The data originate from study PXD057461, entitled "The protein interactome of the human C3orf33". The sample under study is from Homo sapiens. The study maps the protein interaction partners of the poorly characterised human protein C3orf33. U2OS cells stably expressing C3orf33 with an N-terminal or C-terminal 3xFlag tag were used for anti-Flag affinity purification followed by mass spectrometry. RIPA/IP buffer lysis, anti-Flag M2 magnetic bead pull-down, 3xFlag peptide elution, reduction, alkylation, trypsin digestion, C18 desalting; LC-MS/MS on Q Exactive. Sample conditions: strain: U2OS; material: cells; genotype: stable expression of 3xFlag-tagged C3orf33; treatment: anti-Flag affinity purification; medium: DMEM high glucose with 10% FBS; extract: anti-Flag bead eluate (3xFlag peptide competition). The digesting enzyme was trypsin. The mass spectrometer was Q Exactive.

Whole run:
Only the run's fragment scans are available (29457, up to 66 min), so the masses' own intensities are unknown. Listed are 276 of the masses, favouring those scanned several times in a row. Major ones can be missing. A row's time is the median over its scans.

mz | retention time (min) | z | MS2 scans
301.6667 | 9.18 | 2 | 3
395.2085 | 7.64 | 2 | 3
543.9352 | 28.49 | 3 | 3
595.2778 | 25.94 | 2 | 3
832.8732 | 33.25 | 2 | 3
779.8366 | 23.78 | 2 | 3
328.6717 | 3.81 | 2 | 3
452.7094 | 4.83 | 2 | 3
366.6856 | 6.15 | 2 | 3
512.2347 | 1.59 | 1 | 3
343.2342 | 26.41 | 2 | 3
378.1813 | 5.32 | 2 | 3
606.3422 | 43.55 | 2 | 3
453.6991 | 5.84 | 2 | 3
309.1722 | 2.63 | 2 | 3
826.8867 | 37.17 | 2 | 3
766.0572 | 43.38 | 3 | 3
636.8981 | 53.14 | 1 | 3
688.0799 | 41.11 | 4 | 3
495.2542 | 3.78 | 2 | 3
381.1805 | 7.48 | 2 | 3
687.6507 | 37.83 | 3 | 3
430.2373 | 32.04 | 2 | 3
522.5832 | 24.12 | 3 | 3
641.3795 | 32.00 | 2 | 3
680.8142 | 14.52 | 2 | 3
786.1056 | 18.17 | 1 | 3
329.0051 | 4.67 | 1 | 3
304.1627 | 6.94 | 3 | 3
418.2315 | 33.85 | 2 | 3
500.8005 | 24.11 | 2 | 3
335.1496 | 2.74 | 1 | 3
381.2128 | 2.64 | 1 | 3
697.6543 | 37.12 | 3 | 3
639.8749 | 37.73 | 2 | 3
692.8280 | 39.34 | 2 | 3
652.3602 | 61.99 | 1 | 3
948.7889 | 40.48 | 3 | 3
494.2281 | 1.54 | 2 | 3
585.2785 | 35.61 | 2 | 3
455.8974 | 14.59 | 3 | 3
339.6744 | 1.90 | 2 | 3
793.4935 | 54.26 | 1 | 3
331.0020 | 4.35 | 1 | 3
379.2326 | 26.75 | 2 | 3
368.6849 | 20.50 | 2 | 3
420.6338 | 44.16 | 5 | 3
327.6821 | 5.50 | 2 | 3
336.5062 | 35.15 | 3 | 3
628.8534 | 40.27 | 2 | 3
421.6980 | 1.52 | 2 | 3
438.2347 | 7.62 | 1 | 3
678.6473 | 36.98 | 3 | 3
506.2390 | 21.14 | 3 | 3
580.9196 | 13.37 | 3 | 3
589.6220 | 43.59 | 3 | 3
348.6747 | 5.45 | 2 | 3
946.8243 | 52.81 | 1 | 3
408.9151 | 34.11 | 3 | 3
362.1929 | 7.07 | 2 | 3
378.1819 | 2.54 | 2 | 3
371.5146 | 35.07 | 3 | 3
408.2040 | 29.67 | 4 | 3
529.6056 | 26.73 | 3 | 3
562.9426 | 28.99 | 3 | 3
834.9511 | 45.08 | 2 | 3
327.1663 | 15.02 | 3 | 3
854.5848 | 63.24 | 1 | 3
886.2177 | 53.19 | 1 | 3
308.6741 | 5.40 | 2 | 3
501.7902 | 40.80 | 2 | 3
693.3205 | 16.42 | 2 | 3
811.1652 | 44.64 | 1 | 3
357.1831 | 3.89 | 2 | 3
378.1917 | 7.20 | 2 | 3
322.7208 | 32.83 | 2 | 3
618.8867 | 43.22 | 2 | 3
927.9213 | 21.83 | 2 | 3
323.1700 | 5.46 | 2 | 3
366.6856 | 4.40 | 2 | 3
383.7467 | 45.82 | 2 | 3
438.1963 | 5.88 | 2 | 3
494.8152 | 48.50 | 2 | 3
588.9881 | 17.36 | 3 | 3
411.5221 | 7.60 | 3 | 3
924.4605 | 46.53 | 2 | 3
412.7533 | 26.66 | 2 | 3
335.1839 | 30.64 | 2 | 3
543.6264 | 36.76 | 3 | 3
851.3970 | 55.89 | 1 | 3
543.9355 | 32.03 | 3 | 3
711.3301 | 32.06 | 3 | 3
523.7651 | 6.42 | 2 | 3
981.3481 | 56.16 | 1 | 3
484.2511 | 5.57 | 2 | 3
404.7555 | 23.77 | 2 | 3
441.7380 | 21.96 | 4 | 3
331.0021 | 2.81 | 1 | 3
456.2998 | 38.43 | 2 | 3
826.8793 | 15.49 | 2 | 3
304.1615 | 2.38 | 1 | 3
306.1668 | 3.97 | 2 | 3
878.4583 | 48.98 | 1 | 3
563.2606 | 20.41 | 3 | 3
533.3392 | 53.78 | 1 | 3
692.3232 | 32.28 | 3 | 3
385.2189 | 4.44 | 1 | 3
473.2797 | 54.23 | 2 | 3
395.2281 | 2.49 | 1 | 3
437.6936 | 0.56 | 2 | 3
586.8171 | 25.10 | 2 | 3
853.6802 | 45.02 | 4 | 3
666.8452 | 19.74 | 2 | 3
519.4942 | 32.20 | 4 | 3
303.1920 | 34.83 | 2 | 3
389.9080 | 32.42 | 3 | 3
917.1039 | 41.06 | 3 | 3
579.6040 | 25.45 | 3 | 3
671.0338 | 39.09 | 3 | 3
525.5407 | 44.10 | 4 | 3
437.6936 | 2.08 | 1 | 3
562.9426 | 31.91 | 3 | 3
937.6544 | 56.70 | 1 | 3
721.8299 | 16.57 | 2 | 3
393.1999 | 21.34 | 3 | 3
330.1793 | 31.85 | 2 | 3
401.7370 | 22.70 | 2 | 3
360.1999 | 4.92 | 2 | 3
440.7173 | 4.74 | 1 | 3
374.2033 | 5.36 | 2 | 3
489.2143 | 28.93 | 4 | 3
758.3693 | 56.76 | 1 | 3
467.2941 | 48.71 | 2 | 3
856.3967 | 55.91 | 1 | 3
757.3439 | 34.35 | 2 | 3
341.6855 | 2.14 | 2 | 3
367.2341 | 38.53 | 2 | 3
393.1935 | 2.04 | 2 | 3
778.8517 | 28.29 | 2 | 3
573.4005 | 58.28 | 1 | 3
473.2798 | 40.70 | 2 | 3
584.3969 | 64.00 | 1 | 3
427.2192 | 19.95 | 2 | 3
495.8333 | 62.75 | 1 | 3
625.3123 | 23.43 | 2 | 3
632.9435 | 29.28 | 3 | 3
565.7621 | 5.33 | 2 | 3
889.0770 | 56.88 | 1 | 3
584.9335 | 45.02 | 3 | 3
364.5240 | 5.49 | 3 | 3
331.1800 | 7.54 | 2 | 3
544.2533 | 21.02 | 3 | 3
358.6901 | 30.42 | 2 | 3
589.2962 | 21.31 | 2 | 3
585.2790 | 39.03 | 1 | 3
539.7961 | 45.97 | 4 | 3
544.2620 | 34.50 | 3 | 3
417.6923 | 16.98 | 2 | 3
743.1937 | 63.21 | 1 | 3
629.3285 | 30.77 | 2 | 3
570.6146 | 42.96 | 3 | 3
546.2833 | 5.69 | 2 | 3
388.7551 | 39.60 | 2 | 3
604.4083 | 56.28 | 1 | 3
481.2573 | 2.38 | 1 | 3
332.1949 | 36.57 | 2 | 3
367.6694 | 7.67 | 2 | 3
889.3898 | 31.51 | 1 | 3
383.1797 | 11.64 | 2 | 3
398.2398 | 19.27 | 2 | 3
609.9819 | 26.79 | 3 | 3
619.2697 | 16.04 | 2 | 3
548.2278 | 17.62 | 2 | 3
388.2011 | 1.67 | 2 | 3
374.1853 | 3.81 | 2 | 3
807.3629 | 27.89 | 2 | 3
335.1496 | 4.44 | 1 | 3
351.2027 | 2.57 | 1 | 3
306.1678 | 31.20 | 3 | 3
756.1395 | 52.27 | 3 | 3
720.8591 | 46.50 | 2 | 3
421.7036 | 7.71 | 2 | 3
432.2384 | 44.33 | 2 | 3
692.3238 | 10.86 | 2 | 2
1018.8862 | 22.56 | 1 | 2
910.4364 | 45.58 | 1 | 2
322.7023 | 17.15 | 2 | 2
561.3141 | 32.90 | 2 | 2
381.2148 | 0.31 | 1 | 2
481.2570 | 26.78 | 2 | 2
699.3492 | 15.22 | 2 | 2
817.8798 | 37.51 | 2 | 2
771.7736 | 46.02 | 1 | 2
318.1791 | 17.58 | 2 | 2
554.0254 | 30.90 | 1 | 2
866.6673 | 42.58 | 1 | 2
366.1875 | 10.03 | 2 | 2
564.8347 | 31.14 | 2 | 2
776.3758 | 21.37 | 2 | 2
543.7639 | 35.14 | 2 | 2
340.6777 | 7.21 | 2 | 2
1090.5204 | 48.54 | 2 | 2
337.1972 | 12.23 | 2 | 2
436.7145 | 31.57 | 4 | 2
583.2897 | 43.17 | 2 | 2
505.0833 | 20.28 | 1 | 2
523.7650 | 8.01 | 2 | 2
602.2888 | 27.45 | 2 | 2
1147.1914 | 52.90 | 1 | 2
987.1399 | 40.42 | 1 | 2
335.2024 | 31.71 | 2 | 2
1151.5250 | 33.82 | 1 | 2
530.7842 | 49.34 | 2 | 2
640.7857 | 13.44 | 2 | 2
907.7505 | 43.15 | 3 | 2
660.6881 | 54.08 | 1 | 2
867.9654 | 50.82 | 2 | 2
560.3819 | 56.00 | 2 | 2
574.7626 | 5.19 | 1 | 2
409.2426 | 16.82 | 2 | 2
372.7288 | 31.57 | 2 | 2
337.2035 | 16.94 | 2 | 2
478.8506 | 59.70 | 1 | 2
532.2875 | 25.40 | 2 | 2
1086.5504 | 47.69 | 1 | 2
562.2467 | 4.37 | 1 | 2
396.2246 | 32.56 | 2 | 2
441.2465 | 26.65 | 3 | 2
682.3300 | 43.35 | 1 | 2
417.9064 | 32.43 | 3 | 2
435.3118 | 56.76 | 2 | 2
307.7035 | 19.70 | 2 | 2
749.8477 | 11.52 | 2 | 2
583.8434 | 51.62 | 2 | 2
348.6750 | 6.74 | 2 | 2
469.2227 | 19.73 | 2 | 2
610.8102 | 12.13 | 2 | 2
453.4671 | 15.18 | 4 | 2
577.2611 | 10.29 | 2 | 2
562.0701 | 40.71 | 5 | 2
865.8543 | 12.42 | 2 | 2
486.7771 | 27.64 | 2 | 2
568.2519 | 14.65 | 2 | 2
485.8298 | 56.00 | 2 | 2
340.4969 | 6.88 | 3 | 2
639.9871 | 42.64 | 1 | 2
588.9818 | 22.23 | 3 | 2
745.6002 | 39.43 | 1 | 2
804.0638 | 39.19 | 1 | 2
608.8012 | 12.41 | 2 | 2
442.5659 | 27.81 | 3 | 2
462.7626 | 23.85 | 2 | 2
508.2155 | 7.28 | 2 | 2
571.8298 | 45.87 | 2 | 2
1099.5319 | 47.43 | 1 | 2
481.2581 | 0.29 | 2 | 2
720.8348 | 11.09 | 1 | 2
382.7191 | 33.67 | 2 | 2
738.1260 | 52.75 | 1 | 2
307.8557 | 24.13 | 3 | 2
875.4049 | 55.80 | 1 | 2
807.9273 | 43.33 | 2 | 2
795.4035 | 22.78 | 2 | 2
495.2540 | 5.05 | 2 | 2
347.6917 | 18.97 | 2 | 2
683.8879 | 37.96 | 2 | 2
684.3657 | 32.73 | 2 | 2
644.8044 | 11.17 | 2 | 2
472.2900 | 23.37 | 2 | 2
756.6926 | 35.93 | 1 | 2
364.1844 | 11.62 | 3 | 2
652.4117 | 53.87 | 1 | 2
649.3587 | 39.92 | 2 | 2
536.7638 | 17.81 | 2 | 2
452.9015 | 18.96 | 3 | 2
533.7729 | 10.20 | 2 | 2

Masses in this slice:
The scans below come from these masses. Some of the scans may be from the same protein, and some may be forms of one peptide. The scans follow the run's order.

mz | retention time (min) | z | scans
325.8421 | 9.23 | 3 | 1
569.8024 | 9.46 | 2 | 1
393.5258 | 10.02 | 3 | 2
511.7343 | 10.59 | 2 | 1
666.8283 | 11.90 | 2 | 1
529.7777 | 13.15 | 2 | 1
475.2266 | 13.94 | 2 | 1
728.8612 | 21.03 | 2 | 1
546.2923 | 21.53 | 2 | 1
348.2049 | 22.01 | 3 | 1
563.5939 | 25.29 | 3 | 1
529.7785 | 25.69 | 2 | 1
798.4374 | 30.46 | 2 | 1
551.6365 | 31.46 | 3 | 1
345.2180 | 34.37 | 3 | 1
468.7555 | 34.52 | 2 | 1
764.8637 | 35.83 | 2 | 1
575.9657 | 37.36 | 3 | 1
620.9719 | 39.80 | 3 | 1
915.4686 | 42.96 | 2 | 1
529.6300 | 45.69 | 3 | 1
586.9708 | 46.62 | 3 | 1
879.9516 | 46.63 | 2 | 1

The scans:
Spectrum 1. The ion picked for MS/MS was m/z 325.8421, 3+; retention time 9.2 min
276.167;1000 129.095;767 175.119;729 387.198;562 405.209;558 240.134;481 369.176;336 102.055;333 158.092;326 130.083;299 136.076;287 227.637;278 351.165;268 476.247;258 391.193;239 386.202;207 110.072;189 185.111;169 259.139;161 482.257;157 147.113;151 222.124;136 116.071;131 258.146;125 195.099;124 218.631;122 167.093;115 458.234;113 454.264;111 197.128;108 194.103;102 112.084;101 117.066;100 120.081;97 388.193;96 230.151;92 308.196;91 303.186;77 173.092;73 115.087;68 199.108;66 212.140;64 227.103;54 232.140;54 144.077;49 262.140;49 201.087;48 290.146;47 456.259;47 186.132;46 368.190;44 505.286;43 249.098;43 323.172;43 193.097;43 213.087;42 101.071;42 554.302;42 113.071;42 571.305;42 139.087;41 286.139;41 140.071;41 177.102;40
Call: EKEIAETR
Confidence: almost certain, 98%
From: Nucleoprotein TPR (TPR, P12270)
Peak annotations: a1 (102.055) | y1-NH3 (158.092) | int. AE-CO (173.092) | y1 (175.119) | y3-H2O 2+ (194.103) | int. AE (201.087) | a2 (230.151) | b2-H2O (240.134) | b2 (258.146) | y2-NH3 (259.139) | y2 (276.167) | b3-H2O (369.176) | y3-H2O (387.198) | y3 (405.209) | y4-H2O (458.234) | y4 (476.247) | b4-H2O (482.257) | b5 (571.305)

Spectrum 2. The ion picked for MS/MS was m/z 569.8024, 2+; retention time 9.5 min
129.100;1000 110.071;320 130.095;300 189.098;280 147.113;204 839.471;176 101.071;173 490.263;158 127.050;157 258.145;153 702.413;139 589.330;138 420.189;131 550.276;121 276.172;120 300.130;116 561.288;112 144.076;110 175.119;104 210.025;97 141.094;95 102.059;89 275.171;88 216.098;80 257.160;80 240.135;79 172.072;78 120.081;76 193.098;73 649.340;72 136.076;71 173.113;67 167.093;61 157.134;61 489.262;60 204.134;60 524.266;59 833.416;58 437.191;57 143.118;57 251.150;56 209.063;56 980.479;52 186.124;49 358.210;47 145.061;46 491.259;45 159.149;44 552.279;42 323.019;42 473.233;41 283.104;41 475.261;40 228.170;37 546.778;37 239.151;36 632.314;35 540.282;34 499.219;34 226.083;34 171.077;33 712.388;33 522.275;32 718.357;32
Call: [Carbamidomethyl]-NQHLVSQQK
Confidence: highly likely, 90%
From: Nucleoprotein TPR (TPR, P12270)
Peak annotations: imm. Q (101.071) | imm. H (110.071) | y1-H2O (129.100) | a1 (144.076) | y1 (147.113) | b1 (172.072) | y2-H2O (257.160) | y2-NH3 (258.145) | y2 (275.171) | b2-NH3 (283.104) | b2 (300.130) | b3 (437.191) | y4-NH3 (473.233) | y8-H2O 2+ (475.261) | y4 (490.263) | a4 (522.275) | b4 (550.276) | parent-NH3 2+ (561.288) | y5 (589.330) | b5-NH3 (632.314) | b5 (649.340) | y6 (702.413) | b6-H2O (718.357) | y7 (839.471)

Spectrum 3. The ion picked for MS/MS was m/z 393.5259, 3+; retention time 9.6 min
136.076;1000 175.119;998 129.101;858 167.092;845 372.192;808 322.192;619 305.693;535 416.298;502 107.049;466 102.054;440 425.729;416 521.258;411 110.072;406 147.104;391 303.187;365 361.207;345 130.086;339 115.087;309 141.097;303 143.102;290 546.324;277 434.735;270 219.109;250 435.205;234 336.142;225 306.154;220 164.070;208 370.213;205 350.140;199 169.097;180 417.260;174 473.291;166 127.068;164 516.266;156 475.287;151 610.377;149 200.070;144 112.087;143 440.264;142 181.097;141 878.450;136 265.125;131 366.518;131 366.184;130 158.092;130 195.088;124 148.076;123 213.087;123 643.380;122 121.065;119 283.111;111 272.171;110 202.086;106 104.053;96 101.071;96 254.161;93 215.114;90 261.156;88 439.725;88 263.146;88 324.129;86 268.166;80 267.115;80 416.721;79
Call: M[Oxidation]YEEH[Carbamidomethyl]LKR
Confidence: more likely than not, 75%
From: Enhancer of rudimentary homolog (ERH, P84090), if the peptide is right
Peak annotations: imm. E (102.054) | imm. M (104.053) | imm. H (110.072) | imm. R-NH3 (112.087) | imm. Y (136.076) | y1-NH3 (158.092) | y1 (175.119) | a2 (283.111) | y4 2+ (305.693) | y5-H2O 2+ (361.207) | y5 2+ (370.213) | parent-CH4SO 3+ (372.192) | y3 (416.298) | y6-H2O 2+ (425.729) | y6 2+ (434.735) | y7 2+ (516.266) | y4 (610.377)

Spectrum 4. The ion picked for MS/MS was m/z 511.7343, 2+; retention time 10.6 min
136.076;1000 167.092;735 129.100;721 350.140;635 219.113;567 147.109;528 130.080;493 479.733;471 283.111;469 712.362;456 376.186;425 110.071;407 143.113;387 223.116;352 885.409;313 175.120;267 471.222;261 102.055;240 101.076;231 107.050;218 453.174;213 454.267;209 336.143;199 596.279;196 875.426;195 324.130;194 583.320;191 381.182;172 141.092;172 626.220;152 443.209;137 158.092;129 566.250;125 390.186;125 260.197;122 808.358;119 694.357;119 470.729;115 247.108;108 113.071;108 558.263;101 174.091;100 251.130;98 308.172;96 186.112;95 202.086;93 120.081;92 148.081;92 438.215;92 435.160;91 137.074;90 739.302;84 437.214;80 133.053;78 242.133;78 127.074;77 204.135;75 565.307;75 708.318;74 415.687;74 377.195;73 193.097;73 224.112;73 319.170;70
Call: M[Oxidation]YEEH[Carbamidomethyl]LK
Confidence: about even, 55%
Alternative assignments: M[Oxidation]YEE[Carbamidomethyl]HLK - less likely, 20%
Too few site-determining ions to place the modification firmly.
From: Enhancer of rudimentary homolog (ERH, P84090), if the peptide is right
Peak annotations (top candidate): imm. E (102.055) | imm. H (110.071) | imm. Y (136.076) | b2-CH4SO (247.108) | y2 (260.197) | a2 (283.111) | int. EEH[Carbamidomethyl]-H2O (435.160) | int. EH[Carbamidomethyl]L (437.214) | y6 2+ (438.215) | int. EEH[Carbamidomethyl] (453.174) | parent-CH4SO 2+ (479.733) | y4-H2O (565.307) | y4 (583.320) | y5-H2O (694.357) | y5 (712.362) | y6 (875.426)

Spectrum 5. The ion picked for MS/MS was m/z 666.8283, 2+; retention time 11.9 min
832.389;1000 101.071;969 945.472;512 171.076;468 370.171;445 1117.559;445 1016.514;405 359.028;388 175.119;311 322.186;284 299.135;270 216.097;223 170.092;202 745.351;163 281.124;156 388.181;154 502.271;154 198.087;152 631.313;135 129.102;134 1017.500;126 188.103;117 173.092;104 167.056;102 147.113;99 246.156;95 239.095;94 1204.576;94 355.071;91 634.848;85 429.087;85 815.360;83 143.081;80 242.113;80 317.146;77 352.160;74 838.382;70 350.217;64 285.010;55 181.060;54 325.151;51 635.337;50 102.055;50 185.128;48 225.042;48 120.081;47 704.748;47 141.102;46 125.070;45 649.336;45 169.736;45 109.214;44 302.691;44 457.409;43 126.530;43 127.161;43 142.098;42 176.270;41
Call: [Carbamidomethyl]-ASTALSNEQQAR
Confidence: highly likely, 85%
From: Nucleoprotein TPR (TPR, P12270)
Peak annotations: a1 (101.071) | imm. E (102.055) | int. TA (173.092) | y1 (175.119) | int. AL (185.128) | a2 (188.103) | b2-H2O (198.087) | b2 (216.097) | y2 (246.156) | b3-H2O (299.135) | b3 (317.146) | b4-H2O (370.171) | b4 (388.181) | y4 (502.271) | y5 (631.313) | y6 (745.351) | y7-NH3 (815.360) | y7 (832.389) | y8 (945.472) | y9 (1016.514) | y10 (1117.559) | y11 (1204.576)

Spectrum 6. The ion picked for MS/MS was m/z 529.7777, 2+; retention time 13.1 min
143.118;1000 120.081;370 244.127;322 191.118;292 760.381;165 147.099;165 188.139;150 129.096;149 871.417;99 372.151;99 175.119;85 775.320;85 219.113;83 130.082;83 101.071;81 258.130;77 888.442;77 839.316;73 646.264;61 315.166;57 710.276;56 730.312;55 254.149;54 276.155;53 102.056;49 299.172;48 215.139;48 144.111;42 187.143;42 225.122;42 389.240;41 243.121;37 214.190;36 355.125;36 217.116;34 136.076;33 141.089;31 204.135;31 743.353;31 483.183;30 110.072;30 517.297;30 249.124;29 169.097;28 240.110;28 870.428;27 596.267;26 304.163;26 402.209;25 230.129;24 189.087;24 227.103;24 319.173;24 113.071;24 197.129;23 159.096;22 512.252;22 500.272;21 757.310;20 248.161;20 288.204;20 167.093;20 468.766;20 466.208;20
Call: [Carbamidomethyl]-IQNEQLEK
Confidence: more likely than not, 75%
From: Nucleoprotein TPR (TPR, P12270), if the peptide is right
Peak annotations: imm. Q (101.071) | imm. E (102.056) | a1 (143.118) | y2 (276.155) | b2 (299.172) | int. QNE (372.151) | y3 (389.240) | y4-NH3 (500.272) | y4 (517.297) | y6-NH3 (743.353) | y6 (760.381) | y7-H2O (870.428) | y7-NH3 (871.417) | y7 (888.442)

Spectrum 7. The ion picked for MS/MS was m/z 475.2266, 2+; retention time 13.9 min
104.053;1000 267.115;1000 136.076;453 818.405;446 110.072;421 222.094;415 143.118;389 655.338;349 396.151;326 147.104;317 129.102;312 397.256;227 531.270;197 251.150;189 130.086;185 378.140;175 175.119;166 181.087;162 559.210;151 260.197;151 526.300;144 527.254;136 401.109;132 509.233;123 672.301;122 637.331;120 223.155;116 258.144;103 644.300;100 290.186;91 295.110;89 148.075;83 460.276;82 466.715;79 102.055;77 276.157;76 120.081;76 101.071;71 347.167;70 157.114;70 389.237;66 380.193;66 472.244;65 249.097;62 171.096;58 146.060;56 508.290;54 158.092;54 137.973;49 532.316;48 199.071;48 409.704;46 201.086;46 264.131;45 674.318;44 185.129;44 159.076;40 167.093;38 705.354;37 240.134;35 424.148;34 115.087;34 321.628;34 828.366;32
Call: MYEEHLK
Confidence: highly likely, 95%
From: Enhancer of rudimentary homolog (ERH, P84090)
Peak annotations: imm. E (102.055) | imm. M (104.053) | imm. H (110.072) | y1-H2O (129.102) | y1-NH3 (130.086) | imm. Y (136.076) | int. HL-CO (223.155) | int. HL (251.150) | y2 (260.197) | a2 (267.115) | b2 (295.110) | int. EHL (380.193) | a3 (396.151) | y3 (397.256) | y6 2+ (409.704) | b3 (424.148) | parent-NH3 2+ (466.715) | y4-H2O (508.290) | int. EEHL (509.233) | y4 (526.300) | int. YEEH (559.210) | y5-H2O (637.331) | y5 (655.338) | y6 (818.405)

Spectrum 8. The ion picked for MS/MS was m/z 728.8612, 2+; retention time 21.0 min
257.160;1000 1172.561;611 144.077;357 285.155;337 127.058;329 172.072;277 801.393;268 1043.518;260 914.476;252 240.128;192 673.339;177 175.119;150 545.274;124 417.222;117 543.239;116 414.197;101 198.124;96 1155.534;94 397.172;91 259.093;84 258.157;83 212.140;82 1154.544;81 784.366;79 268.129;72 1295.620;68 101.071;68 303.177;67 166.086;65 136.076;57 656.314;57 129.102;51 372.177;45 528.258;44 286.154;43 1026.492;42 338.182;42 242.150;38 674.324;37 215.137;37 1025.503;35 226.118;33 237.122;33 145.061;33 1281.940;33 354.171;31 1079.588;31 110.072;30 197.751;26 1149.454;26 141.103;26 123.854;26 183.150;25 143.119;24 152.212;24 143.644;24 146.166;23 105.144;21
Call: [Carbamidomethyl]-NIEELQQQNQR
Confidence: highly likely, 85%
From: Nucleoprotein TPR (TPR, P12270)
Peak annotations: imm. Q (101.071) | a1 (144.077) | b1 (172.072) | y1 (175.119) | int. LQ (242.150) | a2 (257.160) | int. EE (259.093) | b2-NH3 (268.129) | b2 (285.155) | y2-NH3 (286.154) | y2 (303.177) | int. IEE (372.177) | b3-NH3 (397.172) | b3 (414.197) | y3 (417.222) | y4-NH3 (528.258) | b4 (543.239) | y4 (545.274) | b5 (656.314) | y5 (673.339) | y6-NH3 (784.366) | y6 (801.393) | y7 (914.476) | y8-H2O (1025.503) | y8-NH3 (1026.492) | y8 (1043.518) | b9 (1154.544) | y9-NH3 (1155.534) | y9 (1172.561)

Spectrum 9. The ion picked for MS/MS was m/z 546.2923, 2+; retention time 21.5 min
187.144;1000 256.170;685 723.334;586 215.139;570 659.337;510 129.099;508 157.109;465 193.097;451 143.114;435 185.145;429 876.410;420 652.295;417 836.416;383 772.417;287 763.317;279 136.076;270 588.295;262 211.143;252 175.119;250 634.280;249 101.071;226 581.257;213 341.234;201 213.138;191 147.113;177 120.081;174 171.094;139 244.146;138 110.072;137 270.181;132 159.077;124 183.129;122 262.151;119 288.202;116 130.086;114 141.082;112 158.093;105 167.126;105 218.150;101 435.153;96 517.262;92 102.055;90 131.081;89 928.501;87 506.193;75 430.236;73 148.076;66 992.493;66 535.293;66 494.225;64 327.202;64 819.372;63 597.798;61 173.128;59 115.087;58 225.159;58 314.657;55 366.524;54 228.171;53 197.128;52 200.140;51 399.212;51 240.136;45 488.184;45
Call: VGVLAASM[Oxidation]EAK
Confidence: almost certain, 99%
From: LIM domain and actin-binding protein 1 (LIMA1, Q9UHB6)
Peak annotations: imm. E (102.055) | y1-NH3 (130.086) | y1 (147.113) | y2-H2O (200.140) | y2 (218.150) | a3 (228.171) | b3 (256.170) | int. GVL (270.181) | int. ASM[Oxidation]E (435.153) | y4 (494.225) | y5-CH4SO (517.262) | y5 (581.257) | y6-CH4SO (588.295) | y6-H2O (634.280) | y6 (652.295) | y7-CH4SO (659.337) | y7 (723.334) | y8-CH4SO (772.417) | y8 (836.416) | y10-CH4SO (928.501) | y10 (992.493)

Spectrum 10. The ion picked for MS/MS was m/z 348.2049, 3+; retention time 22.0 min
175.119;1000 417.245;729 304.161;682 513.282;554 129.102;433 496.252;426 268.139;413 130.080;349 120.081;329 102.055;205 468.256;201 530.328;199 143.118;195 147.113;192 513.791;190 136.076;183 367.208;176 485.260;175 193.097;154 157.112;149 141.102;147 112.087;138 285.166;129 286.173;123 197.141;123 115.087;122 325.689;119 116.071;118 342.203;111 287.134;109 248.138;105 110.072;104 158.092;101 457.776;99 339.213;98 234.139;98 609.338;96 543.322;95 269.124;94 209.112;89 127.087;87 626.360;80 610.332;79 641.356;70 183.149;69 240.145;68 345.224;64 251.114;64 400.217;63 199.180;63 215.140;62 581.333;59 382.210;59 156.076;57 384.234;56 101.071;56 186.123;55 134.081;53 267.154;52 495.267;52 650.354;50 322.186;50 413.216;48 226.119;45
Call: QRVELLER
Confidence: almost certain, 99%
From: Nucleoprotein TPR (TPR, P12270)
Peak annotations: a1 (101.071) | imm. E (102.055) | imm. R-NH3 (112.087) | b2-H2O 2+ (134.081) | y1-NH3 (158.092) | y1 (175.119) | b4-H2O 2+ (248.138) | b2-H2O (267.154) | b2-NH3 (268.139) | b2 (285.166) | y2-NH3 (287.134) | y2 (304.161) | parent-H2O 3+ (342.203) | b3-NH3 (367.208) | b3 (384.234) | y3-NH3 (400.217) | y3 (417.245) | y7 2+ (457.776) | int. ELLE (485.260) | b4-H2O (495.267) | b4-NH3 (496.252) | b4 (513.282) | y4 (530.328) | b5-NH3 (609.338) | b5 (626.360) | y5-H2O (641.356)

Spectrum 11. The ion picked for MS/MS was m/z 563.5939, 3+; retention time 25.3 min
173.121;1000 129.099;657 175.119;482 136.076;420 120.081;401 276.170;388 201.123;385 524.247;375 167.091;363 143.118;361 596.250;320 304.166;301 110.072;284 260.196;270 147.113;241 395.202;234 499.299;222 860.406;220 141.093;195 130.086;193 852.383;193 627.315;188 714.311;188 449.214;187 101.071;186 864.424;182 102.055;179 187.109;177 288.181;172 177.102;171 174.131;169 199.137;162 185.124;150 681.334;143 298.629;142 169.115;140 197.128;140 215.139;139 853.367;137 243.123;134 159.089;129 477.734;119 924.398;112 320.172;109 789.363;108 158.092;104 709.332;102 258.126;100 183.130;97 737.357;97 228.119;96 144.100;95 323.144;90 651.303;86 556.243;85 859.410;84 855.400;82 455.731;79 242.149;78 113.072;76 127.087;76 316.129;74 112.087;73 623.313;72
Call: RYEM[Oxidation]LQDNVEGYR
Confidence: almost certain, 99%
From: Nucleoprotein TPR (TPR, P12270)
Peak annotations: imm. Q (101.071) | imm. E (102.055) | imm. R-NH3 (112.087) | imm. Y (136.076) | y1-NH3 (158.092) | y1 (175.119) | b4 2+ (298.629) | b2 (320.172) | y3 (395.202) | b3 (449.214) | y4 (524.247) | b4 (596.250) | y5 (623.313) | a5 (681.334) | b5 (709.332) | y6 (737.357) | y7 (852.383)

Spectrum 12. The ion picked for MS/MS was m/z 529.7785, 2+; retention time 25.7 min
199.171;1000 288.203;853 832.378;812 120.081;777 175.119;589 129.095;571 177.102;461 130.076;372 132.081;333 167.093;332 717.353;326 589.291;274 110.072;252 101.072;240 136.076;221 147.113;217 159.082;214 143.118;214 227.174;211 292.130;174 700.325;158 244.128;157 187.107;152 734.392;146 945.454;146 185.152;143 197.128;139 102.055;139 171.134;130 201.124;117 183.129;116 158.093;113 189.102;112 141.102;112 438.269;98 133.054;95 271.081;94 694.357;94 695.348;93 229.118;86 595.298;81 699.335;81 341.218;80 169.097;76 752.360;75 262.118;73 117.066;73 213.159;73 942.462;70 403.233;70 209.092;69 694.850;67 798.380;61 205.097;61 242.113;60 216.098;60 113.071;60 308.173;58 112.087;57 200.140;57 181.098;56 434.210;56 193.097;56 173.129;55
Call: LLDQGEDLR
Confidence: almost certain, 99%
From: Cingulin (CGN, Q9P2M7)
Peak annotations: imm. Q (101.072) | imm. E (102.055) | imm. R-NH3 (112.087) | y1-NH3 (158.093) | y1 (175.119) | b2 (227.174) | y2 (288.203) | y3 (403.233) | y5 (589.291) | y6-H2O (699.335) | y6-NH3 (700.325) | y6 (717.353) | y7 (832.378) | y8 (945.454)

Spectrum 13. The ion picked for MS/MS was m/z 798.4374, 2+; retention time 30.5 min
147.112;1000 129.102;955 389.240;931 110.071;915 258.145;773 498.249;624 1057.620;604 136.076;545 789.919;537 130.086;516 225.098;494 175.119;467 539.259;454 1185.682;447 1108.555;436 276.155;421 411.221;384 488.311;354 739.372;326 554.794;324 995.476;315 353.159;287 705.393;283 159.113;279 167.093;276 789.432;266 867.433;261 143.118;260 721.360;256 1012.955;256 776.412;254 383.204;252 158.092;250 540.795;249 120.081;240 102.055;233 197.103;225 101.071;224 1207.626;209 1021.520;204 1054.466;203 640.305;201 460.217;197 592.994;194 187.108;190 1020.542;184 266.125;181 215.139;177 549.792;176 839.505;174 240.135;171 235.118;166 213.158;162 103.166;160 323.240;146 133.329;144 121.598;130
Call: SVSHQTVQQLVLEK
Confidence: almost certain, 99%
From: Transforming acidic coiled-coil-containing protein 2 (TACC2, O95359)
Peak annotations: imm. Q (101.071) | imm. E (102.055) | imm. H (110.071) | y1-H2O (129.102) | y1-NH3 (130.086) | y1 (147.112) | a2 (159.113) | b2 (187.108) | int. SH-CO (197.103) | int. LV (213.158) | int. SH (225.098) | y2-H2O (258.145) | int. HQ (266.125) | y2 (276.155) | int. SHQ (353.159) | y3 (389.240) | y4 (488.311) | b9 2+ (498.249) | b5 (539.259) | b10 2+ (554.794) | b6 (640.305) | y12 2+ (705.393) | b7-H2O (721.360) | b7 (739.372) | parent-H2O 2+ (789.432) | parent-NH3 2+ (789.919) | y7-H2O (839.505) | b8 (867.433) | b9 (995.476) | y9 (1057.620) | y10 (1185.682) | b11 (1207.626)

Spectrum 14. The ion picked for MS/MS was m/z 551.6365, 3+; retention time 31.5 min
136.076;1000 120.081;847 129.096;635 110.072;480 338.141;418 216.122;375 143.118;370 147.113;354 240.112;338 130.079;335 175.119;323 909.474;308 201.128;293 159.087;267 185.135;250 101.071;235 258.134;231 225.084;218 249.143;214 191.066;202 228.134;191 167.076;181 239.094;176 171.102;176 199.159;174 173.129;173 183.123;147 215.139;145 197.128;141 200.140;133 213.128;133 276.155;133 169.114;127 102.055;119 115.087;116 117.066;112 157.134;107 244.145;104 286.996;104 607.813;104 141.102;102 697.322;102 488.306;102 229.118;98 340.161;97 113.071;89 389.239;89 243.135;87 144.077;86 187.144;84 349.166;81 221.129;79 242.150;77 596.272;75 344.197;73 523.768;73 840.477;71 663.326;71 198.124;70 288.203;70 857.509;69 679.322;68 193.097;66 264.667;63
Call: [Carbamidomethyl]-SVSHQTVQQLVLEK
Confidence: less likely, 30%
Alternative assignments: SVSH[Carbamidomethyl]QTVQQLVLEK - less likely, 10%
Too few site-determining ions to place the modification firmly.
From: Transforming acidic coiled-coil-containing protein 2 (TACC2, O95359), if the peptide is right
Peak annotations (top candidate): imm. Q (101.071) | imm. E (102.055) | imm. H (110.072) | a1 (117.066) | y1 (147.113) | y2 (276.155) | b6-H2O 2+ (340.161) | b6 2+ (349.166) | y3 (389.239) | y4 (488.306) | b5 (596.272) | b6-H2O (679.322) | b6 (697.322) | y7-NH3 (840.477) | y7 (857.509)

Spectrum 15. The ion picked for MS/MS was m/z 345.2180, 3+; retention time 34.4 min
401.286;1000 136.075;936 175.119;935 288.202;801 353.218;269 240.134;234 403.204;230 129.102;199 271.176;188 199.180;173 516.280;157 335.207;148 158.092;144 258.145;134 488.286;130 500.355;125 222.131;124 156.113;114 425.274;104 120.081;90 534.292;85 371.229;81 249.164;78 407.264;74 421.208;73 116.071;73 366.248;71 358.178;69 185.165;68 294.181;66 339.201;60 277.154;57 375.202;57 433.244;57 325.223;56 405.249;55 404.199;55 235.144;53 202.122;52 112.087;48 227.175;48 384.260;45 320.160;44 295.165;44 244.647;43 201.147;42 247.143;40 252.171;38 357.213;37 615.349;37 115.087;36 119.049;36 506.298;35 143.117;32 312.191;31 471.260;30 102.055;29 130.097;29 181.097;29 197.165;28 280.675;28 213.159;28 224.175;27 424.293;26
Call: EKIYVLLR
Confidence: almost certain, 99%
From: Enhancer of rudimentary homolog (ERH, P84090)
Peak annotations: a1 (102.055) | imm. R-NH3 (112.087) | imm. Y (136.075) | y1-NH3 (158.092) | y1 (175.119) | int. VL-CO (185.165) | int. LL-CO (199.180) | y3 2+ (201.147) | int. VL (213.159) | int. LL (227.175) | b2-H2O (240.134) | b2 (258.145) | y2-NH3 (271.176) | int. IY (277.154) | y2 (288.202) | b3-H2O (353.218) | b3 (371.229) | y3-NH3 (384.260) | y3 (401.286) | int. KIY (405.249) | y4 (500.355) | a4 (506.298) | b4-H2O (516.280) | b4 (534.292) | b5-H2O (615.349)

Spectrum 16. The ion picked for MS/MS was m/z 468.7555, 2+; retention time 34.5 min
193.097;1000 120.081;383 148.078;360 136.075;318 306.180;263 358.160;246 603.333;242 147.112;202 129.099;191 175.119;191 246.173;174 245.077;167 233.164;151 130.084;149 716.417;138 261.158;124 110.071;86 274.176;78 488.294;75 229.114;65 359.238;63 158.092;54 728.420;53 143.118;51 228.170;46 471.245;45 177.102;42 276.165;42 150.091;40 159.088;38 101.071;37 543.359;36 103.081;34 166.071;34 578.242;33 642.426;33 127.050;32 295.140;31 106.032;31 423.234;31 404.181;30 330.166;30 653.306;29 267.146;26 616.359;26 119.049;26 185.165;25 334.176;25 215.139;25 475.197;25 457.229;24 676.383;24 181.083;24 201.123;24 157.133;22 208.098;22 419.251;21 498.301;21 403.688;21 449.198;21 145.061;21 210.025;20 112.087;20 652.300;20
Call: [Carbamidomethyl]-YLDEIVK
Confidence: highly likely, 90%
From: Nucleoprotein TPR (TPR, P12270)
Peak annotations: y1-NH3 (130.084) | imm. Y (136.075) | y1 (147.112) | a1 (193.097) | y2-H2O (228.170) | a2 (306.180) | b2 (334.176) | int. LDE (358.160) | b3 (449.198) | int. DEIV (457.229) | int. LDEI (471.245) | b4 (578.242) | y5 (603.333) | y6 (716.417)

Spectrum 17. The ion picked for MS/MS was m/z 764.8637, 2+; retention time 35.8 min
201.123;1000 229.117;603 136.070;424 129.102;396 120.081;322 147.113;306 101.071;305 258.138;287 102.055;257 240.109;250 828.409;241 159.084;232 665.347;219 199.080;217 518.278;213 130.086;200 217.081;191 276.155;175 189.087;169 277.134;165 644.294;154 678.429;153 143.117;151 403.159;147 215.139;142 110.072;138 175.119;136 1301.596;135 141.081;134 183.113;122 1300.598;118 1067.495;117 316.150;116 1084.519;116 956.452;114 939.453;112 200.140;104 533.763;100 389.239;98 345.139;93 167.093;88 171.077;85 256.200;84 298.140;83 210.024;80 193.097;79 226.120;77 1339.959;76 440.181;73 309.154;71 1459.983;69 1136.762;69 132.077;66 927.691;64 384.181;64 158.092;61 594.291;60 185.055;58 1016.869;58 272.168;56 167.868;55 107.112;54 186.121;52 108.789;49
Call: VESEQQYFEIEK
Confidence: almost certain, 99%
From: Nucleoprotein TPR (TPR, P12270)
Peak annotations: imm. Q (101.071) | imm. E (102.055) | imm. F (120.081) | y1-H2O (129.102) | y1-NH3 (130.086) | y1 (147.113) | int. ES-CO (189.087) | a2 (201.123) | int. ES (217.081) | b2 (229.117) | y2 (276.155) | b3-H2O (298.140) | b3 (316.150) | int. SEQ (345.139) | y3 (389.239) | int. YFE (440.181) | y4 (518.278) | y8-H2O 2+ (533.763) | y5 (665.347) | y6 (828.409) | y7-NH3 (939.453) | y8-NH3 (1067.495) | y8 (1084.519) | y10 (1300.598) | y10 isotope (1301.596)

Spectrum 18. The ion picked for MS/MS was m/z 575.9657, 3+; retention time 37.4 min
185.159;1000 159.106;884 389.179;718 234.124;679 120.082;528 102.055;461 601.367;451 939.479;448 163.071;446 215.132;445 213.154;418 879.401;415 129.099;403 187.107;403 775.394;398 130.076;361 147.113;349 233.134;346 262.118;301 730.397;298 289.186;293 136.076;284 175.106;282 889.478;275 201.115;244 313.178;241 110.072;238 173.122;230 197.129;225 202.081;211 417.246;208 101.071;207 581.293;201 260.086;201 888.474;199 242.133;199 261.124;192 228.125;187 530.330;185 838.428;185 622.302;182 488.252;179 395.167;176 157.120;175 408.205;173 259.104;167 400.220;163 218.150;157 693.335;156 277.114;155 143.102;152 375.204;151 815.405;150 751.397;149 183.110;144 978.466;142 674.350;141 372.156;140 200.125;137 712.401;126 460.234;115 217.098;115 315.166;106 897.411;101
Call: ELM[Oxidation]LHAADVEALQAAK
Confidence: almost certain, 99%
From: Nucleoprotein TPR (TPR, P12270)
Peak annotations: imm. Q (101.071) | a1 (102.055) | imm. H (110.072) | y1 (147.113) | y2 (218.150) | y3 (289.186) | b3-H2O (372.156) | int. HAAD (395.167) | y4-NH3 (400.220) | y4 (417.246) | y5 (530.330) | y6 (601.367) | b5-H2O (622.302) | b6-H2O (693.335) | y7-H2O (712.401) | b8-H2O (879.401) | b8 (897.411) | b9-H2O (978.466)

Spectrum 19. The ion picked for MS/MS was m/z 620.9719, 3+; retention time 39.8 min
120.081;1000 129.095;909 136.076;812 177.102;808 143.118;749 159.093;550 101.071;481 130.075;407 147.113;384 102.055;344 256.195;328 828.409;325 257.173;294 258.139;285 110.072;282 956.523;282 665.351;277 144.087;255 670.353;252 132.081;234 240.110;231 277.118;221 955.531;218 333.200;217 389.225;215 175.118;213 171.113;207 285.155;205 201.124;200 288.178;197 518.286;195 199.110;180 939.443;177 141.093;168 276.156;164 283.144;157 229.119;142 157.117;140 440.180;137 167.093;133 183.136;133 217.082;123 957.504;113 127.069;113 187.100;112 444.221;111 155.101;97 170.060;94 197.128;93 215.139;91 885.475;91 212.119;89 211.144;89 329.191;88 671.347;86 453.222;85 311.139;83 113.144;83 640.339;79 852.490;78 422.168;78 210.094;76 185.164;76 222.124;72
Call: [Carbamidomethyl]-FKVESEQQYFEIEK
Confidence: less likely, 30%
From: Nucleoprotein TPR (TPR, P12270), if the peptide is right
Peak annotations: imm. Q (101.071) | imm. E (102.055) | imm. F (120.081) | imm. Y (136.076) | y1 (147.113) | a1 (177.102) | y2 (276.156) | int. YFE-H2O (422.168) | int. YFE (440.180) | b7-H2O 2+ (444.221) | b7 2+ (453.222) | y4 (518.286) | y5 (665.351) | y6 (828.409) | y7-NH3 (939.443)

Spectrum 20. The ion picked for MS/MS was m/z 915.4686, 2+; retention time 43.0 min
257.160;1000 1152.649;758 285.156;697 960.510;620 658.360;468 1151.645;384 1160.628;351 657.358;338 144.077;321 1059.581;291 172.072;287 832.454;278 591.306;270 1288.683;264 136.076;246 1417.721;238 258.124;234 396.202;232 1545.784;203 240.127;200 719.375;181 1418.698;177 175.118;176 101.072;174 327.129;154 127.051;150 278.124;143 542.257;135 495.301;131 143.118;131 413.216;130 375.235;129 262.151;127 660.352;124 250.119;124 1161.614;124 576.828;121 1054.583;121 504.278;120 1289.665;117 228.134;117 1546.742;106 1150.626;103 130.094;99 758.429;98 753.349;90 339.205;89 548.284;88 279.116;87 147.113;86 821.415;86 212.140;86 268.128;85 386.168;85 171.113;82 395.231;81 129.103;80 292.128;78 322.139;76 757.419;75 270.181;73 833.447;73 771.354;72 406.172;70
Call: [Carbamidomethyl]-NLQEQTVQLQSELSR
Confidence: highly likely, 90%
From: Nucleoprotein TPR (TPR, P12270)
Peak annotations: imm. Q (101.072) | a1 (144.077) | b1 (172.072) | y1 (175.118) | int. VQ (228.134) | a2 (257.160) | y2 (262.151) | b2-NH3 (268.128) | b2 (285.156) | y3 (375.235) | int. QEQ (386.168) | b3 (413.216) | y4 (504.278) | b4 (542.257) | y5 (591.306) | y6 (719.375) | b6-H2O (753.349) | b6 (771.354) | y7 (832.454) | y8 (960.510) | y9 (1059.581) | y10 (1160.628) | y11 (1288.683) | y12 (1417.721) | y13 (1545.784)

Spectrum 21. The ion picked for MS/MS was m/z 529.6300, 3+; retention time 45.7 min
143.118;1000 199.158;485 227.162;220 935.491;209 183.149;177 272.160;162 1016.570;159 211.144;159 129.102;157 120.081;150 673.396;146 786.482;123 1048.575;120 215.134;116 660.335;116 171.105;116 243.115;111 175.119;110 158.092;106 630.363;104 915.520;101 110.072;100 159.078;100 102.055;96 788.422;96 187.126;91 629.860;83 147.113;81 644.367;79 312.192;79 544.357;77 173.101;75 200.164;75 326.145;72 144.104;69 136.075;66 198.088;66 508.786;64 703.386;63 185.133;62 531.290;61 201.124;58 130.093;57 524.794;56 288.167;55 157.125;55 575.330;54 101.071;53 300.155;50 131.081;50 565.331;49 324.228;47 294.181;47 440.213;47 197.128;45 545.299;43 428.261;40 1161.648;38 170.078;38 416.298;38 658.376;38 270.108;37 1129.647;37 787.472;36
Call: [Carbamidomethyl]-LESALTELEQLRK
Confidence: about even, 60%
Alternative assignments: LE[Carbamidomethyl]SALTELEQLRK - less likely, 10%
Too few site-determining ions to place the modification firmly.
From: Nucleoprotein TPR (TPR, P12270), if the peptide is right
Peak annotations (top candidate): imm. Q (101.071) | imm. E (102.055) | y1-H2O (129.102) | a1 (143.118) | y1 (147.113) | a2 (272.160) | b2 (300.155) | y3 (416.298) | b4-H2O (440.213) | y8 2+ (508.786) | y4 (544.357) | y9 2+ (565.331) | y11 2+ (644.367) | y5 (673.396) | y6 (786.482) | y7 (915.520) | y8 (1016.570) | y9 (1129.647)

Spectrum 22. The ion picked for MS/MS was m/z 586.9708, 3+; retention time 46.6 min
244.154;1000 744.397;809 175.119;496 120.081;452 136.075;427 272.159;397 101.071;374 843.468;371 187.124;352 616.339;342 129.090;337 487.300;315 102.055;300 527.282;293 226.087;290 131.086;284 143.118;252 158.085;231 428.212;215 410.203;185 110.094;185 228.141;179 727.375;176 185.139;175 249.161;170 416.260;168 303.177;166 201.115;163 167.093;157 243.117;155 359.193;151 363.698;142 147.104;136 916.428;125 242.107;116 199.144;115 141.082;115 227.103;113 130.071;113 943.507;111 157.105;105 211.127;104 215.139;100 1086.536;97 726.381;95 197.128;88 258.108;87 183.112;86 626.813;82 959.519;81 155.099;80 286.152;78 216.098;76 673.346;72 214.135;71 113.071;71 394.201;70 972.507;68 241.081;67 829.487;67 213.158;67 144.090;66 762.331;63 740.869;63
Call: [Carbamidomethyl]-TLSSVQNEVQEALQR
Confidence: less likely, 25%
From: Nucleoprotein TPR (TPR, P12270), if the peptide is right
Peak annotations: imm. Q (101.071) | imm. E (102.055) | y1 (175.119) | y4 2+ (244.154) | int. QE (258.108) | b2 (272.159) | y2-NH3 (286.152) | y2 (303.177) | b3 (359.193) | y6-H2O 2+ (363.698) | y3 (416.260) | b4-H2O (428.212) | y4 (487.300) | b5-H2O (527.282) | y5 (616.339) | b6 (673.346) | y6-H2O (726.381) | y6-NH3 (727.375) | y6 (744.397) | y7 (843.468) | b8 (916.428) | y8 (972.507) | y9 (1086.536)

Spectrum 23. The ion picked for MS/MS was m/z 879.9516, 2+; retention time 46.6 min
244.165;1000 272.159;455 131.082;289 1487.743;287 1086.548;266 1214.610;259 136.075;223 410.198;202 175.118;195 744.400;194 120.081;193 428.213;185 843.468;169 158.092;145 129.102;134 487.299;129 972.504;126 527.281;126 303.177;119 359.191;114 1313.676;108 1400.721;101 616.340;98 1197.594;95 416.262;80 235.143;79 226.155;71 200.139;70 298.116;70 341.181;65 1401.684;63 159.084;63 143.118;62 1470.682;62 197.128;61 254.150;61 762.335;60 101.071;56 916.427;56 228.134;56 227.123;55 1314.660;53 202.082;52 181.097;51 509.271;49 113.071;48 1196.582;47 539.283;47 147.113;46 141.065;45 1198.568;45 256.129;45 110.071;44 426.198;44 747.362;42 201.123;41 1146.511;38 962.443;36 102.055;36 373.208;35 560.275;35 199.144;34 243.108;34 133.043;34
Call: [Carbamidomethyl]-TLSSVQNEVQEALQR
Confidence: about even, 60%
From: Nucleoprotein TPR (TPR, P12270), if the peptide is right
Peak annotations: imm. Q (101.071) | imm. E (102.055) | a1 (131.082) | y1-NH3 (158.092) | y1 (175.118) | int. VQ-CO (200.139) | int. LS (201.123) | int. VQ (228.134) | int. QN (243.108) | a2 (244.165) | b2-H2O (254.150) | b2 (272.159) | y2 (303.177) | b3-H2O (341.181) | b3 (359.191) | y3 (416.262) | b4-H2O (428.213) | y4 (487.299) | b5-H2O (527.281) | y5 (616.340) | y6 (744.400) | y7 (843.468) | b8 (916.427) | y8 (972.504) | y9 (1086.548) | y10-NH3 (1197.594) | y10 (1214.610) | y11 (1313.676) | y12 (1400.721) | y13 (1487.743)

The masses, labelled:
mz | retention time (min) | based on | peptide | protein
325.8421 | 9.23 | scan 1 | EKEIAETR | TPR
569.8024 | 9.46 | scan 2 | [Carbamidomethyl]-NQHLVSQQK | TPR
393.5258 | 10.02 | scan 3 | M[Oxidation]YEEH[Carbamidomethyl]LKR (uncertain) | ERH, if the peptide is right
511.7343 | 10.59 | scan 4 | M[Oxidation]YEEH[Carbamidomethyl]LK (uncertain) | ERH, if the peptide is right
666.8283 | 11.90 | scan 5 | [Carbamidomethyl]-ASTALSNEQQAR | TPR
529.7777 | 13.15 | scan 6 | [Carbamidomethyl]-IQNEQLEK (uncertain) | TPR, if the peptide is right
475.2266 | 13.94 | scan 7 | MYEEHLK | ERH
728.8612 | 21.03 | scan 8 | [Carbamidomethyl]-NIEELQQQNQR | TPR
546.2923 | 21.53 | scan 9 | VGVLAASM[Oxidation]EAK | LIMA1
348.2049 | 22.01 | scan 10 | QRVELLER | TPR
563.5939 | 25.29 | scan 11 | RYEM[Oxidation]LQDNVEGYR | TPR
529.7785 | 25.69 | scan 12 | LLDQGEDLR | CGN
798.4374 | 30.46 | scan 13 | SVSHQTVQQLVLEK | TACC2
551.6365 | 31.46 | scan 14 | [Carbamidomethyl]-SVSHQTVQQLVLEK (only a guess) | TACC2, if the peptide is right
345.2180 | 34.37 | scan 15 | EKIYVLLR | ERH
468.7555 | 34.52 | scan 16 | [Carbamidomethyl]-YLDEIVK | TPR
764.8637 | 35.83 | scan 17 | VESEQQYFEIEK | TPR
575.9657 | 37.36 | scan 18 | ELM[Oxidation]LHAADVEALQAAK | TPR
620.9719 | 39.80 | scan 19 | [Carbamidomethyl]-FKVESEQQYFEIEK (only a guess) | TPR, if the peptide is right
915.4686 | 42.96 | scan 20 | [Carbamidomethyl]-NLQEQTVQLQSELSR | TPR
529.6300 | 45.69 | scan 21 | [Carbamidomethyl]-LESALTELEQLRK (uncertain) | TPR, if the peptide is right
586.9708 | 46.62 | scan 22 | [Carbamidomethyl]-TLSSVQNEVQEALQR (only a guess) | TPR, if the peptide is right
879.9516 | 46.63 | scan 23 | [Carbamidomethyl]-TLSSVQNEVQEALQR (uncertain) | TPR, if the peptide is right

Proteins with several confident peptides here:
- Scans 1, 2, 5, 8, 10, 11, 16, 17, 18 and 20: 10 peptides of Nucleoprotein TPR (TPR, P12270). These scans cover residues 48-59, 422-428, 542-552, 724-736, 1054-1065, 1085-1100, 1206-1213, 1226-1233, 1339-1347 and 1513-1527 of its 2363 residues. Scans 6, 19, 21, 22 and 23 may belong here too.
- Scans 7 and 15: 2 peptides of Enhancer of rudimentary homolog (ERH, P84090). These scans cover residues 35-41 and 89-96 of its 104 residues. Scans 3 and 4 may belong here too.